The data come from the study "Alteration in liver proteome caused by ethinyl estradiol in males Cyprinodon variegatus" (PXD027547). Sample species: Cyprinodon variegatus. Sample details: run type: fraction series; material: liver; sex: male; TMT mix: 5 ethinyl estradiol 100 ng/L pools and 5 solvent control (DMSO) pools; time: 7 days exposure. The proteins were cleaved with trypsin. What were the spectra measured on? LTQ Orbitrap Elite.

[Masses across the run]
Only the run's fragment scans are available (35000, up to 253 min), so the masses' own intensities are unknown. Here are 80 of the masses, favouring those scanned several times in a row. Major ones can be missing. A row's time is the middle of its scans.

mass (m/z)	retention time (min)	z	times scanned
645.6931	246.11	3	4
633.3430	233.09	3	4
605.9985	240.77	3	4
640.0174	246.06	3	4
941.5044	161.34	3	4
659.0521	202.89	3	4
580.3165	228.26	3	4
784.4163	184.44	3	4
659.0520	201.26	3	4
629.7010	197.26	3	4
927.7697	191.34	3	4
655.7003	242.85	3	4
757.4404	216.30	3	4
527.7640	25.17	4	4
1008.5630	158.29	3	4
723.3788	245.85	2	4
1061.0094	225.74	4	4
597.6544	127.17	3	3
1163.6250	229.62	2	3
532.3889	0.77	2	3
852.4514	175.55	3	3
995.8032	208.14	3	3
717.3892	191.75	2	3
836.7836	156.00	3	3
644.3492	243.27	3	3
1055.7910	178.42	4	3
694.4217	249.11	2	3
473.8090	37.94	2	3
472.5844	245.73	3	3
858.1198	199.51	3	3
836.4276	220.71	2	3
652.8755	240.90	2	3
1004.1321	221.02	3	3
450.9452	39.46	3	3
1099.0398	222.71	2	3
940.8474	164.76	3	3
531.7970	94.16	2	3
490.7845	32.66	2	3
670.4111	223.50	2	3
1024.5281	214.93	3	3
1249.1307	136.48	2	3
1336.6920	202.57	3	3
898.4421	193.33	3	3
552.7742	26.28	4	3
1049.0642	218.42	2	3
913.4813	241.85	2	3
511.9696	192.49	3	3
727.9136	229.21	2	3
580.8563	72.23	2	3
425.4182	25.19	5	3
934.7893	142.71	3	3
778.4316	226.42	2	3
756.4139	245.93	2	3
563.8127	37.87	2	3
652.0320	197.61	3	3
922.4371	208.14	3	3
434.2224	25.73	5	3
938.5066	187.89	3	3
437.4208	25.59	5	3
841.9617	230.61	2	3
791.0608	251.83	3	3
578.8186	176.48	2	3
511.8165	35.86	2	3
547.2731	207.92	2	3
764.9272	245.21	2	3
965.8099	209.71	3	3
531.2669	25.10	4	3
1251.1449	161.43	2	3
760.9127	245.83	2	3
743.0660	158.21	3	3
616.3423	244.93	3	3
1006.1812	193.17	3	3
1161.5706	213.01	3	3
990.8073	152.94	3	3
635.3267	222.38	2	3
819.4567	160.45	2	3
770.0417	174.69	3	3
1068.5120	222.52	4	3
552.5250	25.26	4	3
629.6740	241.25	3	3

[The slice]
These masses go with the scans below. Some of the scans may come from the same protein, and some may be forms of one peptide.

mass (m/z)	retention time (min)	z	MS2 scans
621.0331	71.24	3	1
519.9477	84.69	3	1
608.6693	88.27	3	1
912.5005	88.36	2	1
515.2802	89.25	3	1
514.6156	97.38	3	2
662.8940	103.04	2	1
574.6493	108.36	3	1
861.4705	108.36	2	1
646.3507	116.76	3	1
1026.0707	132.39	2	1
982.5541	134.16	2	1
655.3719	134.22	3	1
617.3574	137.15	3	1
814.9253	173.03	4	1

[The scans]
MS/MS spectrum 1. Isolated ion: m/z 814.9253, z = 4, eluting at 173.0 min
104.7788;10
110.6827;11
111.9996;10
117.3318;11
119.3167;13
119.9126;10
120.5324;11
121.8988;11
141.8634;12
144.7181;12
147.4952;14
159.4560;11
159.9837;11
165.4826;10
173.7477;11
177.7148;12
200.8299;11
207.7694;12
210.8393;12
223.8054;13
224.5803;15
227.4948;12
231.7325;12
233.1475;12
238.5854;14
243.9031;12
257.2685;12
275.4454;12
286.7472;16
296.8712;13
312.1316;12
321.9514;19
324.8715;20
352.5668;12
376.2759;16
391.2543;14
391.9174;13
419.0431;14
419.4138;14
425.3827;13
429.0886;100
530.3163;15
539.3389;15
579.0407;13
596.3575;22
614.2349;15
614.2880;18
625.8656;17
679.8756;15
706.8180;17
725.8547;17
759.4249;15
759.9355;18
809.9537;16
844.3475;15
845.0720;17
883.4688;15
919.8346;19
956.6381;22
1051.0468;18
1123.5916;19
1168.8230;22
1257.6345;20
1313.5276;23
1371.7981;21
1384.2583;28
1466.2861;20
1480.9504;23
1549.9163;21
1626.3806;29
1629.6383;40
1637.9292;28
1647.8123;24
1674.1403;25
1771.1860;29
Peptide: [+229.1629]-GAATIIFETIDREPEIDC[+57.0215]LSEAGYK[+229.1629]
Confidence: 90%
From: Bile salt export pump (A0A3Q2GFL9)
Ions assigned: {"y1+": 376.2759, "y2+": 539.3389, "y3+": 596.3575, "y6+": 883.4688, "b4+": 530.3163, "b12++": 759.4249, "b17++": 1051.0468}

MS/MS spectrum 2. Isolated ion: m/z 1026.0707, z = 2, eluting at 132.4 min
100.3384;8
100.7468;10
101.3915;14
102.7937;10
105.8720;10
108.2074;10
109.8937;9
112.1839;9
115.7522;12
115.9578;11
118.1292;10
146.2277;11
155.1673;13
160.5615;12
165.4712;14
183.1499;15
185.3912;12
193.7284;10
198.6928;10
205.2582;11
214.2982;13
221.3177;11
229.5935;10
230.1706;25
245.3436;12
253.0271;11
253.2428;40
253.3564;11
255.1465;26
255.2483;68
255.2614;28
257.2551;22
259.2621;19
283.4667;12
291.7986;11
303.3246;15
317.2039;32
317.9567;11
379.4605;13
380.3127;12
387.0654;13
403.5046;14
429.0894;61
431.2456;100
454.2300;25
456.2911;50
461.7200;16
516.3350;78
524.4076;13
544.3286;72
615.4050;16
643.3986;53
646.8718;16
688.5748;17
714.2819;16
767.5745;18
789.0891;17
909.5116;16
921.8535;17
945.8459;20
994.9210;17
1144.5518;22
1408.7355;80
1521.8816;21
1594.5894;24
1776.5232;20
Peptide: [+229.1629]-SNLVPESSVPIAGDLAPR
Confidence: 75%
From: Bile salt export pump (A0A3Q2GFL9), if the peptide is right
Ions assigned: {"y4+": 456.2911, "y9+": 909.5116, "y14+": 1408.7355, "b1+": 317.2039, "b2+": 431.2456, "b3+": 544.3286, "b4+": 643.3986, "y2-NH3+": 255.1465, "a3+": 516.3350, "a4+": 615.4050, "int(PIAGD)": 454.2300, "cleaved tag": 230.1706}

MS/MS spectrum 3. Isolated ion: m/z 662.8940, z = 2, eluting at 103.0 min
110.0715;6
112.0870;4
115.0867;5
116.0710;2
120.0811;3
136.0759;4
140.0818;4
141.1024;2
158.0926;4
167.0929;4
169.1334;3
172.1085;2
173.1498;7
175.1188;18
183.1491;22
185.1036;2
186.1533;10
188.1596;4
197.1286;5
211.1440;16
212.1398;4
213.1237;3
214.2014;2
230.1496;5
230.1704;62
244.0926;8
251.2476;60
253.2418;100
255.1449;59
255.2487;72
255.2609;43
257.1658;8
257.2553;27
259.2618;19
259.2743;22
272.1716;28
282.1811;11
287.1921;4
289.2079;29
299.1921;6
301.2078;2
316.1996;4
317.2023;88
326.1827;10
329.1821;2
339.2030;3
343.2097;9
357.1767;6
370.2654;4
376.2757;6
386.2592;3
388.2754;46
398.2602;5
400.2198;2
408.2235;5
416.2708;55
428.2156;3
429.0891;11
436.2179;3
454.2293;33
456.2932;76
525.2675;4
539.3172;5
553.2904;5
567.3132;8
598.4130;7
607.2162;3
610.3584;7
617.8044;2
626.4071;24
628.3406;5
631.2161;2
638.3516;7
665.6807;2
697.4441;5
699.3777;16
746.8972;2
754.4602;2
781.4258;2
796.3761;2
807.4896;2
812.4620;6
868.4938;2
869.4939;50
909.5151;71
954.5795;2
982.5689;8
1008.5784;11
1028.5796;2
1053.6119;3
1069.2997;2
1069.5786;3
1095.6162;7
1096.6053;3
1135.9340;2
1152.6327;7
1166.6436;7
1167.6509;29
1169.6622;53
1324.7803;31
Peptide: [+229.1629]-SVPIAGDLAPR
Confidence: 99%
From: Bile salt export pump (A0A3Q2GFL9)
Ions assigned: {"y1+": 175.1188, "y2+": 272.1716, "y3+": 343.2097, "y4+": 456.2932, "y6+": 628.3406, "y7+": 699.3777, "y8+": 812.4620, "y9+": 909.5151, "y10+": 1008.5784, "b1+": 317.2023, "b2+": 416.2708, "b4+": 626.4071, "b5+": 697.4441, "b6+": 754.4602, "b7+": 869.4939, "b8+": 982.5689, "b9+": 1053.6119, "y1-NH3+": 158.0926, "y2-NH3+": 255.1449, "y3-NH3+": 326.1827, "b2-H2O+": 398.2602, "a1+": 289.2079, "a2+": 388.2754, "a4+": 598.4130, "a8+": 954.5795, "parent+": 1324.7803, "int(VP-CO)": 169.1334, "int(PI-CO)": 183.1491, "int(VP)": 197.1286, "int(PI)": 211.1440, "int(AGD)": 244.0926, "int(PIA)": 282.1811, "int(PIAG)": 339.2030, "int(IAGD)": 357.1767, "int(PIAGD)": 454.2293, "int(PIAGDL)": 567.3132, "imm. R-NH3": 112.0870, "cleaved tag": 230.1704}

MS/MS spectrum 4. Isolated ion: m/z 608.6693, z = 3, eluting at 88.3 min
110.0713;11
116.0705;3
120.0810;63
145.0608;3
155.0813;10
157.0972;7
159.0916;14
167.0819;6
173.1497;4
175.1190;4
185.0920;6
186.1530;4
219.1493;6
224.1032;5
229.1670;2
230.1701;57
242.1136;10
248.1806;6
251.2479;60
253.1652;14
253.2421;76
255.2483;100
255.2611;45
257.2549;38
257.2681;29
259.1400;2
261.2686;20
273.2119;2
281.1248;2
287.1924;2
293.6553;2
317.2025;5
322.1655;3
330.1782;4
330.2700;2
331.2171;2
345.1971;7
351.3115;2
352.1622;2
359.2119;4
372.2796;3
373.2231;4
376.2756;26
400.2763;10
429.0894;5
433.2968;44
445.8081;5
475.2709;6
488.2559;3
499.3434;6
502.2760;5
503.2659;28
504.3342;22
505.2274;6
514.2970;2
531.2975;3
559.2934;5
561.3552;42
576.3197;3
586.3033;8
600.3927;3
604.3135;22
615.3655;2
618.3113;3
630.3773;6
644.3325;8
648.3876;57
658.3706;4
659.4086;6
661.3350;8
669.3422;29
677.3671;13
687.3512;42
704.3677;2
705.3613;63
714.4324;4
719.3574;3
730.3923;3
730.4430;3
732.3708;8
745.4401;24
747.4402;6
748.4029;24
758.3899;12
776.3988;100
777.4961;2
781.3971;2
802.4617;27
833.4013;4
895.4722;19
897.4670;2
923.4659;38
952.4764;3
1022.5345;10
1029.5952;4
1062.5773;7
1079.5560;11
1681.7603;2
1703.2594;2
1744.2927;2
Peptide: [+229.1629]-SGETTAFVGPSGAGK[+229.1629]
Confidence: 99%
From: Bile salt export pump (A0A3Q2GFL9)
Ions assigned: {"y1+": 376.2756, "y2+": 433.2968, "y3+": 504.3342, "y4+": 561.3552, "y5+": 648.3876, "y6+": 745.4401, "y6++": 373.2231, "y7+": 802.4617, "b1+": 317.2025, "b3+": 503.2659, "b4+": 604.3135, "b5+": 705.3613, "b6+": 776.3988, "b7+": 923.4659, "b8+": 1022.5345, "b9+": 1079.5560, "y5-H2O+": 630.3773, "b4-H2O+": 586.3033, "b5-H2O+": 687.3512, "b6-H2O+": 758.3899, "a3+": 475.2709, "a4+": 576.3197, "a5+": 677.3671, "a6+": 748.4029, "a7+": 895.4722, "int(SG)": 145.0608, "int(GP)": 155.0813, "int(VG)": 157.0972, "int(PS-H2O)": 167.0819, "int(PS)": 185.0920, "int(GPS-H2O)": 224.1032, "int(GPS)": 242.1136, "imm. F": 120.0810, "cleaved tag": 230.1701}

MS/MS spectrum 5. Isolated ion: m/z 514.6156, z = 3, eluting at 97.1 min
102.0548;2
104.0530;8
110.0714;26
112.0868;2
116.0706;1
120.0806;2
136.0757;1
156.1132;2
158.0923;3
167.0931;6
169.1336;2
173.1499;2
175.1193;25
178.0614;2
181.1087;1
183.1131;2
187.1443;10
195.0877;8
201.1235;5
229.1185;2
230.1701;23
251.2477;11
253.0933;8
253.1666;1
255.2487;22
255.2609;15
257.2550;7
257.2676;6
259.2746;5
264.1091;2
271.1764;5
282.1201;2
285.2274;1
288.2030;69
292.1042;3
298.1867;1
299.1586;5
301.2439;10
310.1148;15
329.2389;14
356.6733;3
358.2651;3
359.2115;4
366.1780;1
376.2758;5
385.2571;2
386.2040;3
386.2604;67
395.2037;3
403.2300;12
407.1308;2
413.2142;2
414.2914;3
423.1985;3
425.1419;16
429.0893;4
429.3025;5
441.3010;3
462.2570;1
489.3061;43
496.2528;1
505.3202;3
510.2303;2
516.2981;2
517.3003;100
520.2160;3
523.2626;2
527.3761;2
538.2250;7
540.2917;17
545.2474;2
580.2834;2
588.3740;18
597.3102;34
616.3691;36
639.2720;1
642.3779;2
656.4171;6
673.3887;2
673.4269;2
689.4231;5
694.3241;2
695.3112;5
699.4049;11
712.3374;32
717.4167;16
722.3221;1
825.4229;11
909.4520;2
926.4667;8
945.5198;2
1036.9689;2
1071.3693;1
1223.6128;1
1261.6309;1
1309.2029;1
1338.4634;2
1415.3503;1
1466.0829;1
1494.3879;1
Peptide: [+229.1629]-VGMVTLDGHDIR
Confidence: 99%
From: Bile salt export pump (A0A3Q2GFL9)
Ions assigned: {"y1+": 175.1193, "y2+": 288.2030, "y3+": 403.2300, "y4+": 540.2917, "y5+": 597.3102, "y5++": 299.1586, "y6+": 712.3374, "y6++": 356.6733, "y7+": 825.4229, "y7++": 413.2142, "y8+": 926.4667, "b1+": 329.2389, "b2+": 386.2604, "b3+": 517.3003, "b4+": 616.3691, "b5+": 717.4167, "b7+": 945.5198, "y1-NH3+": 158.0923, "y2-NH3+": 271.1764, "y3-NH3+": 386.2040, "y4-NH3+": 523.2626, "y5-NH3+": 580.2834, "y6-H2O+": 694.3241, "y6-NH3+": 695.3112, "b5-H2O+": 699.4049, "a1+": 301.2439, "a2+": 358.2651, "a3+": 489.3061, "a4+": 588.3740, "a5+": 689.4231, "int(GH-CO)": 167.0931, "int(VT-H2O)": 183.1131, "int(GH)": 195.0877, "int(VT)": 201.1235, "int(LD)": 229.1185, "int(HD)": 253.0933, "int(DGH)": 310.1148, "int(HDI)": 366.1780, "int(LDGH)": 423.1985, "int(DGHD)": 425.1419, "imm. M": 104.0530, "imm. H": 110.0714, "imm. R-NH3": 112.0868, "cleaved tag": 230.1701}

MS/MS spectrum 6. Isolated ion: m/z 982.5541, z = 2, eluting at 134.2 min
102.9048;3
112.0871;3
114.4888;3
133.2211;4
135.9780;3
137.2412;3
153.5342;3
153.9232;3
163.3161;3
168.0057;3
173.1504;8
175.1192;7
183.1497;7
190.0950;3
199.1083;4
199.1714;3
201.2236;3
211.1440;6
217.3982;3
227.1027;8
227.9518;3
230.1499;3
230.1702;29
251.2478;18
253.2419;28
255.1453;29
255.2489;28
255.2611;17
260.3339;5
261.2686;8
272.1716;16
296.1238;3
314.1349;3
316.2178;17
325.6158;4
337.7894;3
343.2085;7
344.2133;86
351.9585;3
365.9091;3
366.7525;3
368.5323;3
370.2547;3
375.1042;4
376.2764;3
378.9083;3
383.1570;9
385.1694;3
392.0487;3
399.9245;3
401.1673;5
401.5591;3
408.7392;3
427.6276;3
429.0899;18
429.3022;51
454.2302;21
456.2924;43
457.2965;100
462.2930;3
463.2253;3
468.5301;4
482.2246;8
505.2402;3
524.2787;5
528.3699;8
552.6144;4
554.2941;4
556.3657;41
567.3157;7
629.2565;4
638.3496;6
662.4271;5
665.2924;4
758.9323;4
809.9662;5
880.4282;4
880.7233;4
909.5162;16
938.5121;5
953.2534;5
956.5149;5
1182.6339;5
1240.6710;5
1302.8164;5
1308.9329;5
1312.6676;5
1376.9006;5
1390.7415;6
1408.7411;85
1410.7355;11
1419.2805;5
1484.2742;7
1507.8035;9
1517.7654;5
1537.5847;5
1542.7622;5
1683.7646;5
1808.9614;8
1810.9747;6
Compared with scan 3, the neutral mass is about 639.32 Da heavier. The peaks in common include scan 3's y1+, y2+, y3+, y4+ and y9+.
Peptide: [+229.1629]-NLVPESSVPIAGDLAPR
Confidence: 99%
From: Bile salt export pump (A0A3Q2GFL9)
Ions assigned: {"y1+": 175.1192, "y2+": 272.1716, "y3+": 343.2085, "y4+": 456.2924, "y9+": 909.5162, "y14+": 1408.7411, "y15+": 1507.8035, "b1+": 344.2133, "b2+": 457.2965, "b3+": 556.3657, "y2-NH3+": 255.1453, "y5-NH3+": 554.2941, "y14-H2O+": 1390.7415, "b7-H2O+": 938.5121, "a1+": 316.2178, "a2+": 429.3022, "a3+": 528.3699, "int(PI-CO)": 183.1497, "int(PE-CO)": 199.1083, "int(PI)": 211.1440, "int(PE)": 227.1027, "int(PES-H2O)": 296.1238, "int(PES)": 314.1349, "int(PESS)": 401.1673, "int(PIAGD)": 454.2302, "int(PIAGDL)": 567.3157, "imm. R-NH3": 112.0871, "cleaved tag": 230.1702}

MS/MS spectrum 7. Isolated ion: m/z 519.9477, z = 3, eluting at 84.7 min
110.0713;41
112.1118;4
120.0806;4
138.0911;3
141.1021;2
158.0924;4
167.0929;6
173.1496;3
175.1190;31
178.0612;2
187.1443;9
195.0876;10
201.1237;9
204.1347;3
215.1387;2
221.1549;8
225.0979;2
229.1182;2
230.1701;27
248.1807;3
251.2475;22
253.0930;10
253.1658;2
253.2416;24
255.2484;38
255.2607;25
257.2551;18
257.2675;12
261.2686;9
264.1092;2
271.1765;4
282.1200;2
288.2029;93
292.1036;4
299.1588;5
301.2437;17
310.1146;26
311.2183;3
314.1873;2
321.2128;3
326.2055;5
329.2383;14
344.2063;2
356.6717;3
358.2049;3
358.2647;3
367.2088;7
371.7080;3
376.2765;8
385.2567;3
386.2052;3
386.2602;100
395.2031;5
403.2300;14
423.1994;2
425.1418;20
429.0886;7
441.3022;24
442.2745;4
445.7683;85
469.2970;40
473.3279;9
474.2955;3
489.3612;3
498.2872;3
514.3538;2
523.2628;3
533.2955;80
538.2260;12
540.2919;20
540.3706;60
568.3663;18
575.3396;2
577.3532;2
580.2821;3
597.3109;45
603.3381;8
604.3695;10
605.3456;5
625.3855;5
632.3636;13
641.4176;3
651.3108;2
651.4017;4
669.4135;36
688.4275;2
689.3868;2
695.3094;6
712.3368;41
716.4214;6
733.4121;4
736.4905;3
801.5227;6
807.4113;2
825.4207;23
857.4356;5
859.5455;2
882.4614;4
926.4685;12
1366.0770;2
Compared with scan 5, the neutral mass is about 16.00 Da heavier. The peaks in common include scan 5's y3+, y4+, y5+, y5++, y6+, y6++, y7+ and y8+. Moved by the same mass: scan 5's b3+ to 533.2955, b4+ to 632.3636, b5+ to 733.4121.
Peptide: [+229.1629]-VGM[+15.9949]VTLDGHDIR
Confidence: 99%
From: Bile salt export pump (A0A3Q2GFL9)
Ions assigned: {"y1+": 175.1190, "y2+": 288.2029, "y3+": 403.2300, "y4+": 540.2919, "y5+": 597.3109, "y5++": 299.1588, "y6+": 712.3368, "y6++": 356.6717, "y7+": 825.4207, "y8+": 926.4685, "b1+": 329.2383, "b2+": 386.2602, "b3+": 533.2955, "b4+": 632.3636, "b5+": 733.4121, "y1-NH3+": 158.0924, "y2-NH3+": 271.1765, "y3-NH3+": 386.2052, "y4-NH3+": 523.2628, "y5-NH3+": 580.2821, "y6-NH3+": 695.3094, "y7-H2O+": 807.4113, "b3-CH4SO+": 469.2970, "b4-CH4SO+": 568.3663, "b5-CH4SO+": 669.4135, "a1+": 301.2437, "a2+": 358.2647, "a4+": 604.3695, "int(GH-CO)": 167.0929, "int(TL-CO)": 187.1443, "int(GH)": 195.0876, "int(VT)": 201.1237, "int(TL)": 215.1387, "int(HD-CO)": 225.0979, "int(LD)": 229.1182, "int(HD)": 253.0930, "int(DGH)": 310.1146, "int(LDGH)": 423.1994, "int(DGHD)": 425.1418, "imm. H": 110.0713, "cleaved tag": 230.1701}

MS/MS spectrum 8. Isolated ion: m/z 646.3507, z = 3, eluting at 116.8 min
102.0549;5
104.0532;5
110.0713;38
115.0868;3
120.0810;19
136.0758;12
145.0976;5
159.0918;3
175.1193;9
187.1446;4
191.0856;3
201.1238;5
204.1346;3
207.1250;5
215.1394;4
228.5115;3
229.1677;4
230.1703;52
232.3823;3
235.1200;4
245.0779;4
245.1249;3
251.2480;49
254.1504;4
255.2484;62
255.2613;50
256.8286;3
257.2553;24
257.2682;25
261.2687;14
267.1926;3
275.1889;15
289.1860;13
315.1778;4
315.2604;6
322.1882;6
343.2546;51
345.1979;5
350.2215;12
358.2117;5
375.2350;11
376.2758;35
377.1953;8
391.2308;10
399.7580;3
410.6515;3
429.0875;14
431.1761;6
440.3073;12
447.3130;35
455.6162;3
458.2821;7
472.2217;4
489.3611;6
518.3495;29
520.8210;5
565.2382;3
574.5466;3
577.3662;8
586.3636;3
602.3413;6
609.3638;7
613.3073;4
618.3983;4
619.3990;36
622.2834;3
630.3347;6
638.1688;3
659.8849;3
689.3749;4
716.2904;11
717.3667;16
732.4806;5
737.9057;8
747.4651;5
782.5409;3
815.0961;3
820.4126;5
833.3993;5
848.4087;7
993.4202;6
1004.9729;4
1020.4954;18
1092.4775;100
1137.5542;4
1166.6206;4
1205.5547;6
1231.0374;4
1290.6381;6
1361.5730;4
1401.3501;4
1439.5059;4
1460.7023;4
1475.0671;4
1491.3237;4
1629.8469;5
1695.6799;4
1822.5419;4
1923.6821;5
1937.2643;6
Peptide: YGRPGVSMEDIITAAK[+229.1629]
Confidence: 99%
From: Bile salt export pump (A0A3Q2GFL9)
Ions assigned: {"y1+": 376.2758, "y2+": 447.3130, "y3+": 518.3495, "y4+": 619.3990, "y5+": 732.4806, "b3+": 377.1953, "b6+": 630.3347, "b7+": 717.3667, "b8+": 848.4087, "b10+": 1092.4775, "b11+": 1205.5547, "b6-NH3+": 613.3073, "a6+": 602.3413, "a7+": 689.3749, "a8+": 820.4126, "int(PGV)": 254.1504, "int(PGVSM)": 472.2217, "imm. E": 102.0549, "imm. M": 104.0532, "imm. Y": 136.0758, "cleaved tag": 230.1703}

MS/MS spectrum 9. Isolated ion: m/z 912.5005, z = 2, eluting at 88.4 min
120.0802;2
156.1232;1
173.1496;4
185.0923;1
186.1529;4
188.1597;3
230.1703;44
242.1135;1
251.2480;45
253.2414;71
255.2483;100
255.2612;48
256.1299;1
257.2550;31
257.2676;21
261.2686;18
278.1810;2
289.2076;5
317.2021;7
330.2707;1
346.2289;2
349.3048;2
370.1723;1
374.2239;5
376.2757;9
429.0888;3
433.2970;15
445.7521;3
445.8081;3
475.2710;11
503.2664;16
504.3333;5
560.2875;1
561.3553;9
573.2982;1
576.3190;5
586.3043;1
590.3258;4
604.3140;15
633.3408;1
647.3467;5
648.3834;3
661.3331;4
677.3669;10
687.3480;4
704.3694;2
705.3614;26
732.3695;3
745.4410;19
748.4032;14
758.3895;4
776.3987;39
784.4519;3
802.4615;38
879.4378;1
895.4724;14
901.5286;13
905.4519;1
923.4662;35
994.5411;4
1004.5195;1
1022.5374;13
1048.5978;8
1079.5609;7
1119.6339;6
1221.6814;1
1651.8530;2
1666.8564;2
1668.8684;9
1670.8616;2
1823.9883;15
Same neutral mass as scan 4, at another charge and at about the same time. Shared peaks include that scan's b9+, y1+, y2+, y3+, y4+, y5+, y6+ and y7+.
Peptide: [+229.1629]-SGETTAFVGPSGAGK[+229.1629]
Confidence: 99%
From: Bile salt export pump (A0A3Q2GFL9)
Ions assigned: {"y1+": 376.2757, "y2+": 433.2970, "y3+": 504.3333, "y4+": 561.3553, "y5+": 648.3834, "y6+": 745.4410, "y7+": 802.4615, "y8+": 901.5286, "y9+": 1048.5978, "y10+": 1119.6339, "b1+": 317.2021, "b2+": 374.2239, "b3+": 503.2664, "b4+": 604.3140, "b5+": 705.3614, "b6+": 776.3987, "b7+": 923.4662, "b8+": 1022.5374, "b9+": 1079.5609, "y7-H2O+": 784.4519, "b4-H2O+": 586.3043, "b5-H2O+": 687.3480, "b6-H2O+": 758.3895, "b7-H2O+": 905.4519, "b8-H2O+": 1004.5195, "a1+": 289.2076, "a2+": 346.2289, "a3+": 475.2710, "a4+": 576.3190, "a5+": 677.3669, "a6+": 748.4032, "a7+": 895.4724, "a8+": 994.5411, "parent+": 1823.9883, "int(GPS)": 242.1135, "int(PSGAG)": 370.1723, "imm. F": 120.0802, "cleaved tag": 230.1703}

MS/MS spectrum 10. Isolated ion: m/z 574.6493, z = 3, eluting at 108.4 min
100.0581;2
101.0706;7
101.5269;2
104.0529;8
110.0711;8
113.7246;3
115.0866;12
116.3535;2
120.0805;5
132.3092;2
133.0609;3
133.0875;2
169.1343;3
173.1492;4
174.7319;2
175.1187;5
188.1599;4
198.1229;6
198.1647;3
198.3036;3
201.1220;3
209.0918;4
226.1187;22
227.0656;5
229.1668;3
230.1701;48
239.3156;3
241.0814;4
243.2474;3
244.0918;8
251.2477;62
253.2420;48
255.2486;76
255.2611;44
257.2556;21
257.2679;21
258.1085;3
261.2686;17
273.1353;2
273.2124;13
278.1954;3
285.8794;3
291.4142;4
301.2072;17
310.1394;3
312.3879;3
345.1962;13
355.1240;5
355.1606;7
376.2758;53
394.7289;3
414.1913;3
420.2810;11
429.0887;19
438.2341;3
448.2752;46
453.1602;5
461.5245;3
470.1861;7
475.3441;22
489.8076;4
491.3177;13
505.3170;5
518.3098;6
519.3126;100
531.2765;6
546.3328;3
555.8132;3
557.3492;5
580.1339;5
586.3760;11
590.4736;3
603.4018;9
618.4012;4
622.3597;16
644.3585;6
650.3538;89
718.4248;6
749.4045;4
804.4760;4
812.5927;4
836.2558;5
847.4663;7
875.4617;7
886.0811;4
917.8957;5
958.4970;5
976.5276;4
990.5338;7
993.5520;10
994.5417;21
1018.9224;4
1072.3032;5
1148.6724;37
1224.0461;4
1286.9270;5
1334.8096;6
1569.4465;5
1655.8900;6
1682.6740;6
Peptide: [+229.1629]-AFAMPQEDQVK[+229.1629]
Confidence: 99%
From: Bile salt export pump (A0A3Q2GFL9)
Ions assigned: {"y1+": 376.2758, "y2+": 475.3441, "y3+": 603.4018, "y4+": 718.4248, "y5+": 847.4663, "b1+": 301.2072, "b2+": 448.2752, "b3+": 519.3126, "b4+": 650.3538, "b6+": 875.4617, "y3-NH3+": 586.3760, "y6-NH3+": 958.4970, "a1+": 273.2124, "a2+": 420.2810, "a3+": 491.3177, "a4+": 622.3597, "int(PQE)": 355.1606, "int(PQED)": 470.1861, "imm. Q": 101.0706, "imm. M": 104.0529, "imm. F": 120.0805, "cleaved tag": 230.1701}

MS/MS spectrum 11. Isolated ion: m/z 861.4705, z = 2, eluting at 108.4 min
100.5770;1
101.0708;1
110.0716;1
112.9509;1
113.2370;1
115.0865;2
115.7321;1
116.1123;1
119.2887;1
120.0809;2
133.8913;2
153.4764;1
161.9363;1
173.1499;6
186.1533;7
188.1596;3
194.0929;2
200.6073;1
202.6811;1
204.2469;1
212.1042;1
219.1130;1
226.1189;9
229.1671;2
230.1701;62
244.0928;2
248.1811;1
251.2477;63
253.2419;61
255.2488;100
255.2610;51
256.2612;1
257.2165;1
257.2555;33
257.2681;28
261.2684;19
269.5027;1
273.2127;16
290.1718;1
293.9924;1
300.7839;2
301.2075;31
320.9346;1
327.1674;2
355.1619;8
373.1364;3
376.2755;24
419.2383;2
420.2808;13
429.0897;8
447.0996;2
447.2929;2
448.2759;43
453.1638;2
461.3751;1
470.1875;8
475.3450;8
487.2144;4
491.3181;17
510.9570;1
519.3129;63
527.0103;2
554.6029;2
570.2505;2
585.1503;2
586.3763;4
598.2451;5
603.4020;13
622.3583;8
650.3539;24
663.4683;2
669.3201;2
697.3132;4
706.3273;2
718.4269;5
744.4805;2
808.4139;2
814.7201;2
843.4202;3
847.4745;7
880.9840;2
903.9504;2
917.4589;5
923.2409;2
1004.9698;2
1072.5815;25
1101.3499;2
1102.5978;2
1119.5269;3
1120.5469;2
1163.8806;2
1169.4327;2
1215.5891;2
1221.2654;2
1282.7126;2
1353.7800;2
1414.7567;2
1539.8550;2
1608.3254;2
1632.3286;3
The same neutral mass as scan 10, at another charge and at about the same time. Shared peaks include that scan's b2+, b3+, b4+, y1+, y2+, y3+, y4+ and y5+.
Peptide: [+229.1629]-AFAMPQEDQVK[+229.1629]
Confidence: 99%
From: Bile salt export pump (A0A3Q2GFL9)
Ions assigned: {"y1+": 376.2755, "y2+": 475.3450, "y3+": 603.4020, "y4+": 718.4269, "y5+": 847.4745, "y7+": 1072.5815, "b1+": 301.2075, "b2+": 448.2759, "b3+": 519.3129, "b4+": 650.3539, "b8+": 1119.5269, "y3-NH3+": 586.3763, "a1+": 273.2127, "a2+": 420.2808, "a3+": 491.3181, "a4+": 622.3583, "int(PQE)": 355.1619, "int(QED)": 373.1364, "int(PQED)": 470.1875, "int(PQEDQ)": 598.2451, "int(PQEDQV)": 697.3132, "imm. Q": 101.0708, "imm. F": 120.0809, "cleaved tag": 230.1701}

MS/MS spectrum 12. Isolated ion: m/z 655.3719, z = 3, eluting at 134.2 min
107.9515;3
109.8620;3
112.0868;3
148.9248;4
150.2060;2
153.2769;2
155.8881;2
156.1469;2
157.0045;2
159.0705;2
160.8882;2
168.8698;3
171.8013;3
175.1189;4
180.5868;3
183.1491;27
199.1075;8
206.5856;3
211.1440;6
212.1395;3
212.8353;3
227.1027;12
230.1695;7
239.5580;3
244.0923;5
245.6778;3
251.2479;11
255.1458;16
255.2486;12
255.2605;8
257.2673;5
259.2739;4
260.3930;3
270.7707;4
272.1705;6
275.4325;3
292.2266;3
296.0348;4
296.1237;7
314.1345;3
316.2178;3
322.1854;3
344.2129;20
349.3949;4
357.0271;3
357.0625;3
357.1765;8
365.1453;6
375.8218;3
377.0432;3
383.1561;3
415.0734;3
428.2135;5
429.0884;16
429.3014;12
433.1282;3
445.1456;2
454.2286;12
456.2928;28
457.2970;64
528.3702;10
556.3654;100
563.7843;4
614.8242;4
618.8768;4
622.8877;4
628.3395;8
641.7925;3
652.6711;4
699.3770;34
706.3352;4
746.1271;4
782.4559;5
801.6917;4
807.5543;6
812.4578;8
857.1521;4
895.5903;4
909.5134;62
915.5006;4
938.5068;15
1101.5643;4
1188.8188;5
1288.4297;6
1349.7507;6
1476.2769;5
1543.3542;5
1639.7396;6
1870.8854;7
Same neutral mass as scan 6, at another charge and at about the same time. The peaks in common include that scan's b1+, b2+, b3+, y1+, y2+, y4+ and y9+.
Peptide: [+229.1629]-NLVPESSVPIAGDLAPR
Confidence: 99%
From: Bile salt export pump (A0A3Q2GFL9)
Ions assigned: {"y1+": 175.1189, "y2+": 272.1705, "y4+": 456.2928, "y6+": 628.3395, "y7+": 699.3770, "y8+": 812.4578, "y9+": 909.5134, "b1+": 344.2129, "b2+": 457.2970, "b3+": 556.3654, "b5+": 782.4559, "y2-NH3+": 255.1458, "b7-H2O+": 938.5068, "a1+": 316.2178, "a2+": 429.3014, "a3+": 528.3702, "int(PI-CO)": 183.1491, "int(PE-CO)": 199.1075, "int(PI)": 211.1440, "int(PE)": 227.1027, "int(AGD)": 244.0923, "int(PES-H2O)": 296.1237, "int(PES)": 314.1345, "int(IAGD)": 357.1765, "int(PIAGD)": 454.2286, "imm. R-NH3": 112.0868, "cleaved tag": 230.1695}

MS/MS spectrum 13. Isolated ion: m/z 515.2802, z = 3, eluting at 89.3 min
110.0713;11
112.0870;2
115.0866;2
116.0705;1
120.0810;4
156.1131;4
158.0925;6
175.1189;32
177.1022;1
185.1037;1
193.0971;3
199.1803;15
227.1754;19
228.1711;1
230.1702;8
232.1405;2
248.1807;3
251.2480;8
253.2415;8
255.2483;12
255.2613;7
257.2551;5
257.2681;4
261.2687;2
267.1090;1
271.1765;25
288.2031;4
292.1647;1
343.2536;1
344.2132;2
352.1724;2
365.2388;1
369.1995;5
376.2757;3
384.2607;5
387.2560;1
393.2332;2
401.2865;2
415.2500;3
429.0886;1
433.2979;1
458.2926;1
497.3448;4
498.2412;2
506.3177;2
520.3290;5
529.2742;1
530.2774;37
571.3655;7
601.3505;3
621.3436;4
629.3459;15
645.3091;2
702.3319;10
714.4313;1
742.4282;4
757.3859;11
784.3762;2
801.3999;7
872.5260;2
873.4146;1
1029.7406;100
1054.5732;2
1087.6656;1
Peptide: [+229.1629]-NADVIVGFEHGR with an M+1 precursor
Confidence: 99%
From: Bile salt export pump (A0A3Q2GFL9)
Ions assigned: {"y1+": 175.1189, "y2+": 232.1405, "y3+": 369.1995, "y3++": 185.1037, "y4+": 498.2412, "y5+": 645.3091, "y6+": 702.3319, "y7+": 801.3999, "b1+": 344.2132, "b2+": 415.2500, "b3+": 530.2774, "b4+": 629.3459, "b5+": 742.4282, "y1-NH3+": 158.0925, "y3-NH3+": 352.1724, "y7-NH3+": 784.3762, "a2+": 387.2560, "a4+": 601.3505, "a5+": 714.4313, "imm. H": 110.0713, "imm. R-NH3": 112.0870, "imm. F": 120.0810, "cleaved tag": 230.1702}

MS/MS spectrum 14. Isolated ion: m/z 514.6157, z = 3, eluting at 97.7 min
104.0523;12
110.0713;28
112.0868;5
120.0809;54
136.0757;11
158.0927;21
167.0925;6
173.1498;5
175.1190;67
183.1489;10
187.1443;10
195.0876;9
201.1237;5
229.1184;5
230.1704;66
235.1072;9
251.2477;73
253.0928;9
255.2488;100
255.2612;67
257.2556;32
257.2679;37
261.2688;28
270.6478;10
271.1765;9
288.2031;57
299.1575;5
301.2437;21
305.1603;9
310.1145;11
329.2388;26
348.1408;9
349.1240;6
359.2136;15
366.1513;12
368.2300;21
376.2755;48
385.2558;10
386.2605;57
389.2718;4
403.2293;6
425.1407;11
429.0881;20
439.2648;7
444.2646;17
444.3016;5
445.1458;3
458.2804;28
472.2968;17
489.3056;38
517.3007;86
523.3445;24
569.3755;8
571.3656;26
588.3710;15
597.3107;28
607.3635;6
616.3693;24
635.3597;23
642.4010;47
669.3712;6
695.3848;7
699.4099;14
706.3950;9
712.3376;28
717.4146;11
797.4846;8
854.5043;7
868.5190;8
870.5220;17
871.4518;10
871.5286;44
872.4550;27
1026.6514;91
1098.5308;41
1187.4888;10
The same precursor as scan 5. Recurring here: that scan's b4+, b5+, y1+, y2+, y3+, y5+, y5++ and y6+.
Peptide: [+229.1629]-VGMVTLDGHDIR
Confidence: 99%
From: Bile salt export pump (A0A3Q2GFL9)
Ions assigned: {"y1+": 175.1190, "y2+": 288.2031, "y3+": 403.2293, "y4++": 270.6478, "y5+": 597.3107, "y5++": 299.1575, "y6+": 712.3376, "b1+": 329.2388, "b2+": 386.2605, "b3+": 517.3007, "b4+": 616.3693, "b5+": 717.4146, "y1-NH3+": 158.0927, "y2-NH3+": 271.1765, "b5-H2O+": 699.4099, "a1+": 301.2437, "a3+": 489.3056, "a4+": 588.3710, "int(DGH)": 310.1145, "int(DGHD)": 425.1407, "imm. M": 104.0523, "imm. H": 110.0713, "imm. R-NH3": 112.0868, "cleaved tag": 230.1704}

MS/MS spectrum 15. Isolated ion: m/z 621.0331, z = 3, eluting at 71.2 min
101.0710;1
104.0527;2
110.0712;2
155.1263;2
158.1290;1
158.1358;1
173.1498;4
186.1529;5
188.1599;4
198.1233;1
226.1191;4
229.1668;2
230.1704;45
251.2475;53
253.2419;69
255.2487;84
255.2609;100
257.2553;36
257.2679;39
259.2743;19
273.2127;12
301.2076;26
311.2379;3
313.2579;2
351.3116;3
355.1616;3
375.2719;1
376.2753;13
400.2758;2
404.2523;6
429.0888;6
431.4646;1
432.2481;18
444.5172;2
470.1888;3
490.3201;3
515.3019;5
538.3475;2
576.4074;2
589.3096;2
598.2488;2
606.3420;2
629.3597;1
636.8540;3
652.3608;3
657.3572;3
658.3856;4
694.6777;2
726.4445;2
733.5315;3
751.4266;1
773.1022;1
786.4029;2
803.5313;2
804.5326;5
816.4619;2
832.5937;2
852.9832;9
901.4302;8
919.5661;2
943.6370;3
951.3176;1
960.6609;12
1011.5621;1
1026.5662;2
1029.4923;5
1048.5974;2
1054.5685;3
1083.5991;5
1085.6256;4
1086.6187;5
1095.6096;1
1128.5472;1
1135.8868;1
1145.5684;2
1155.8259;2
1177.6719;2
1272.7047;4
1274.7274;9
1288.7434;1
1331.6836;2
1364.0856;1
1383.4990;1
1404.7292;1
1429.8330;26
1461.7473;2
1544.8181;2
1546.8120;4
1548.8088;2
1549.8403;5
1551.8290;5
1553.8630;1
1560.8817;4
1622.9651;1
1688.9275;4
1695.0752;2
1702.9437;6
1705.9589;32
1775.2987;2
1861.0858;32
Peptide: [+229.1629]-AMPQEDQVK[+229.1629]K[+229.1629]
Confidence: 99%
From: Bile salt export pump (A0A3Q2GFL9)
Ions assigned: {"y1+": 376.2753, "y2+": 733.5315, "y3+": 832.5937, "y4+": 960.6609, "y5++": 538.3475, "y8+": 1429.8330, "y9+": 1560.8817, "b1+": 301.2076, "b2+": 432.2481, "b4+": 657.3572, "b5+": 786.4029, "b6+": 901.4302, "b7+": 1029.4923, "b8+": 1128.5472, "y4-NH3+": 943.6370, "y7-NH3++": 658.3856, "a1+": 273.2127, "a2+": 404.2523, "a4+": 629.3597, "parent+": 1861.0858, "imm. Q": 101.0710, "imm. M": 104.0527, "cleaved tag": 230.1704}

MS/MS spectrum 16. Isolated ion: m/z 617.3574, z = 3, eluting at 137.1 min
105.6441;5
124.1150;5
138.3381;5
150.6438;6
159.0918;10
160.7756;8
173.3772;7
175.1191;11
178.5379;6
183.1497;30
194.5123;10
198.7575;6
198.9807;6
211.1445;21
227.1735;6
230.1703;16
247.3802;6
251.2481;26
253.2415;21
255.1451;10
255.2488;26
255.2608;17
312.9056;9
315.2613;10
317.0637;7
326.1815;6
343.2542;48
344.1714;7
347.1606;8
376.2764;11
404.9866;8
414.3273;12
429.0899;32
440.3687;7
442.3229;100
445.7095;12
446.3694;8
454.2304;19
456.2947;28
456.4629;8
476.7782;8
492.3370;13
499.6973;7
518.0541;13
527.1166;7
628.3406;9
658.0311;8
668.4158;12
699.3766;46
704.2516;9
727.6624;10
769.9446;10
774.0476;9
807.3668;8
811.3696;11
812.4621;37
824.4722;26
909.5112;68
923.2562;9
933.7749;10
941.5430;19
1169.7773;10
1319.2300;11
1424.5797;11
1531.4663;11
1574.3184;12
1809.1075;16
Against scan 6, this peptide measures about 114.04 Da lighter. The peaks in common include scan 6's y1+, y4+ and y9+. Moved by the same mass: that scan's b2+ to 343.2542 (b1+ here), b3+ to 442.3229 (b2+ here).
Peptide: [+229.1629]-LVPESSVPIAGDLAPR
Confidence: 99%
From: Bile salt export pump (A0A3Q2GFL9)
Ions assigned: {"y1+": 175.1191, "y4+": 456.2947, "y6+": 628.3406, "y7+": 699.3766, "y8+": 812.4621, "y9+": 909.5112, "b1+": 343.2542, "b2+": 442.3229, "b4+": 668.4158, "b7+": 941.5430, "y2-NH3+": 255.1451, "y3-NH3+": 326.1815, "b6-H2O+": 824.4722, "a1+": 315.2613, "a2+": 414.3273, "int(PI-CO)": 183.1497, "int(PI)": 211.1445, "int(PIAGD)": 454.2304, "cleaved tag": 230.1703}

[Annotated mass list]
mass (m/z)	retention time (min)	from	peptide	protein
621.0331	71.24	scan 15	[+229.1629]-AMPQEDQVK[+229.1629]K[+229.1629]	Bile salt export pump (A0A3Q2GFL9)
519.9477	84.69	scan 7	[+229.1629]-VGM[+15.9949]VTLDGHDIR	Bile salt export pump (A0A3Q2GFL9)
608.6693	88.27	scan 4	[+229.1629]-SGETTAFVGPSGAGK[+229.1629]	Bile salt export pump (A0A3Q2GFL9)
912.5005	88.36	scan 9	[+229.1629]-SGETTAFVGPSGAGK[+229.1629]	Bile salt export pump (A0A3Q2GFL9)
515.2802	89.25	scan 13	[+229.1629]-NADVIVGFEHGR with an M+1 precursor	Bile salt export pump (A0A3Q2GFL9)
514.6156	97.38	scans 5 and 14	[+229.1629]-VGMVTLDGHDIR	Bile salt export pump (A0A3Q2GFL9)
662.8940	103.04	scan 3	[+229.1629]-SVPIAGDLAPR	Bile salt export pump (A0A3Q2GFL9)
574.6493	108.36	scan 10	[+229.1629]-AFAMPQEDQVK[+229.1629]	Bile salt export pump (A0A3Q2GFL9)
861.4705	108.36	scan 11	[+229.1629]-AFAMPQEDQVK[+229.1629]	Bile salt export pump (A0A3Q2GFL9)
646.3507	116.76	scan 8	YGRPGVSMEDIITAAK[+229.1629]	Bile salt export pump (A0A3Q2GFL9)
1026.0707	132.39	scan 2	[+229.1629]-SNLVPESSVPIAGDLAPR (uncertain)	Bile salt export pump (A0A3Q2GFL9), if the peptide is right
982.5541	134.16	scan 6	[+229.1629]-NLVPESSVPIAGDLAPR	Bile salt export pump (A0A3Q2GFL9)
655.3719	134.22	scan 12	[+229.1629]-NLVPESSVPIAGDLAPR	Bile salt export pump (A0A3Q2GFL9)
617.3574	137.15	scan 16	[+229.1629]-LVPESSVPIAGDLAPR	Bile salt export pump (A0A3Q2GFL9)
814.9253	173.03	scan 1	[+229.1629]-GAATIIFETIDREPEIDC[+57.0215]LSEAGYK[+229.1629]	Bile salt export pump (A0A3Q2GFL9)

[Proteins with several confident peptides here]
- Scans 1, 3, 4, 5, 6, 7, 8, 9, 10, 11, 12, 13, 14, 15 and 16: 10 peptides of Bile salt export pump (A0A3Q2GFL9). These scans cover residues 369-393, 428-442, 457-468, 499-514, 603-614 and 689-717 of its 1262 residues. Scan 2 may belong here too.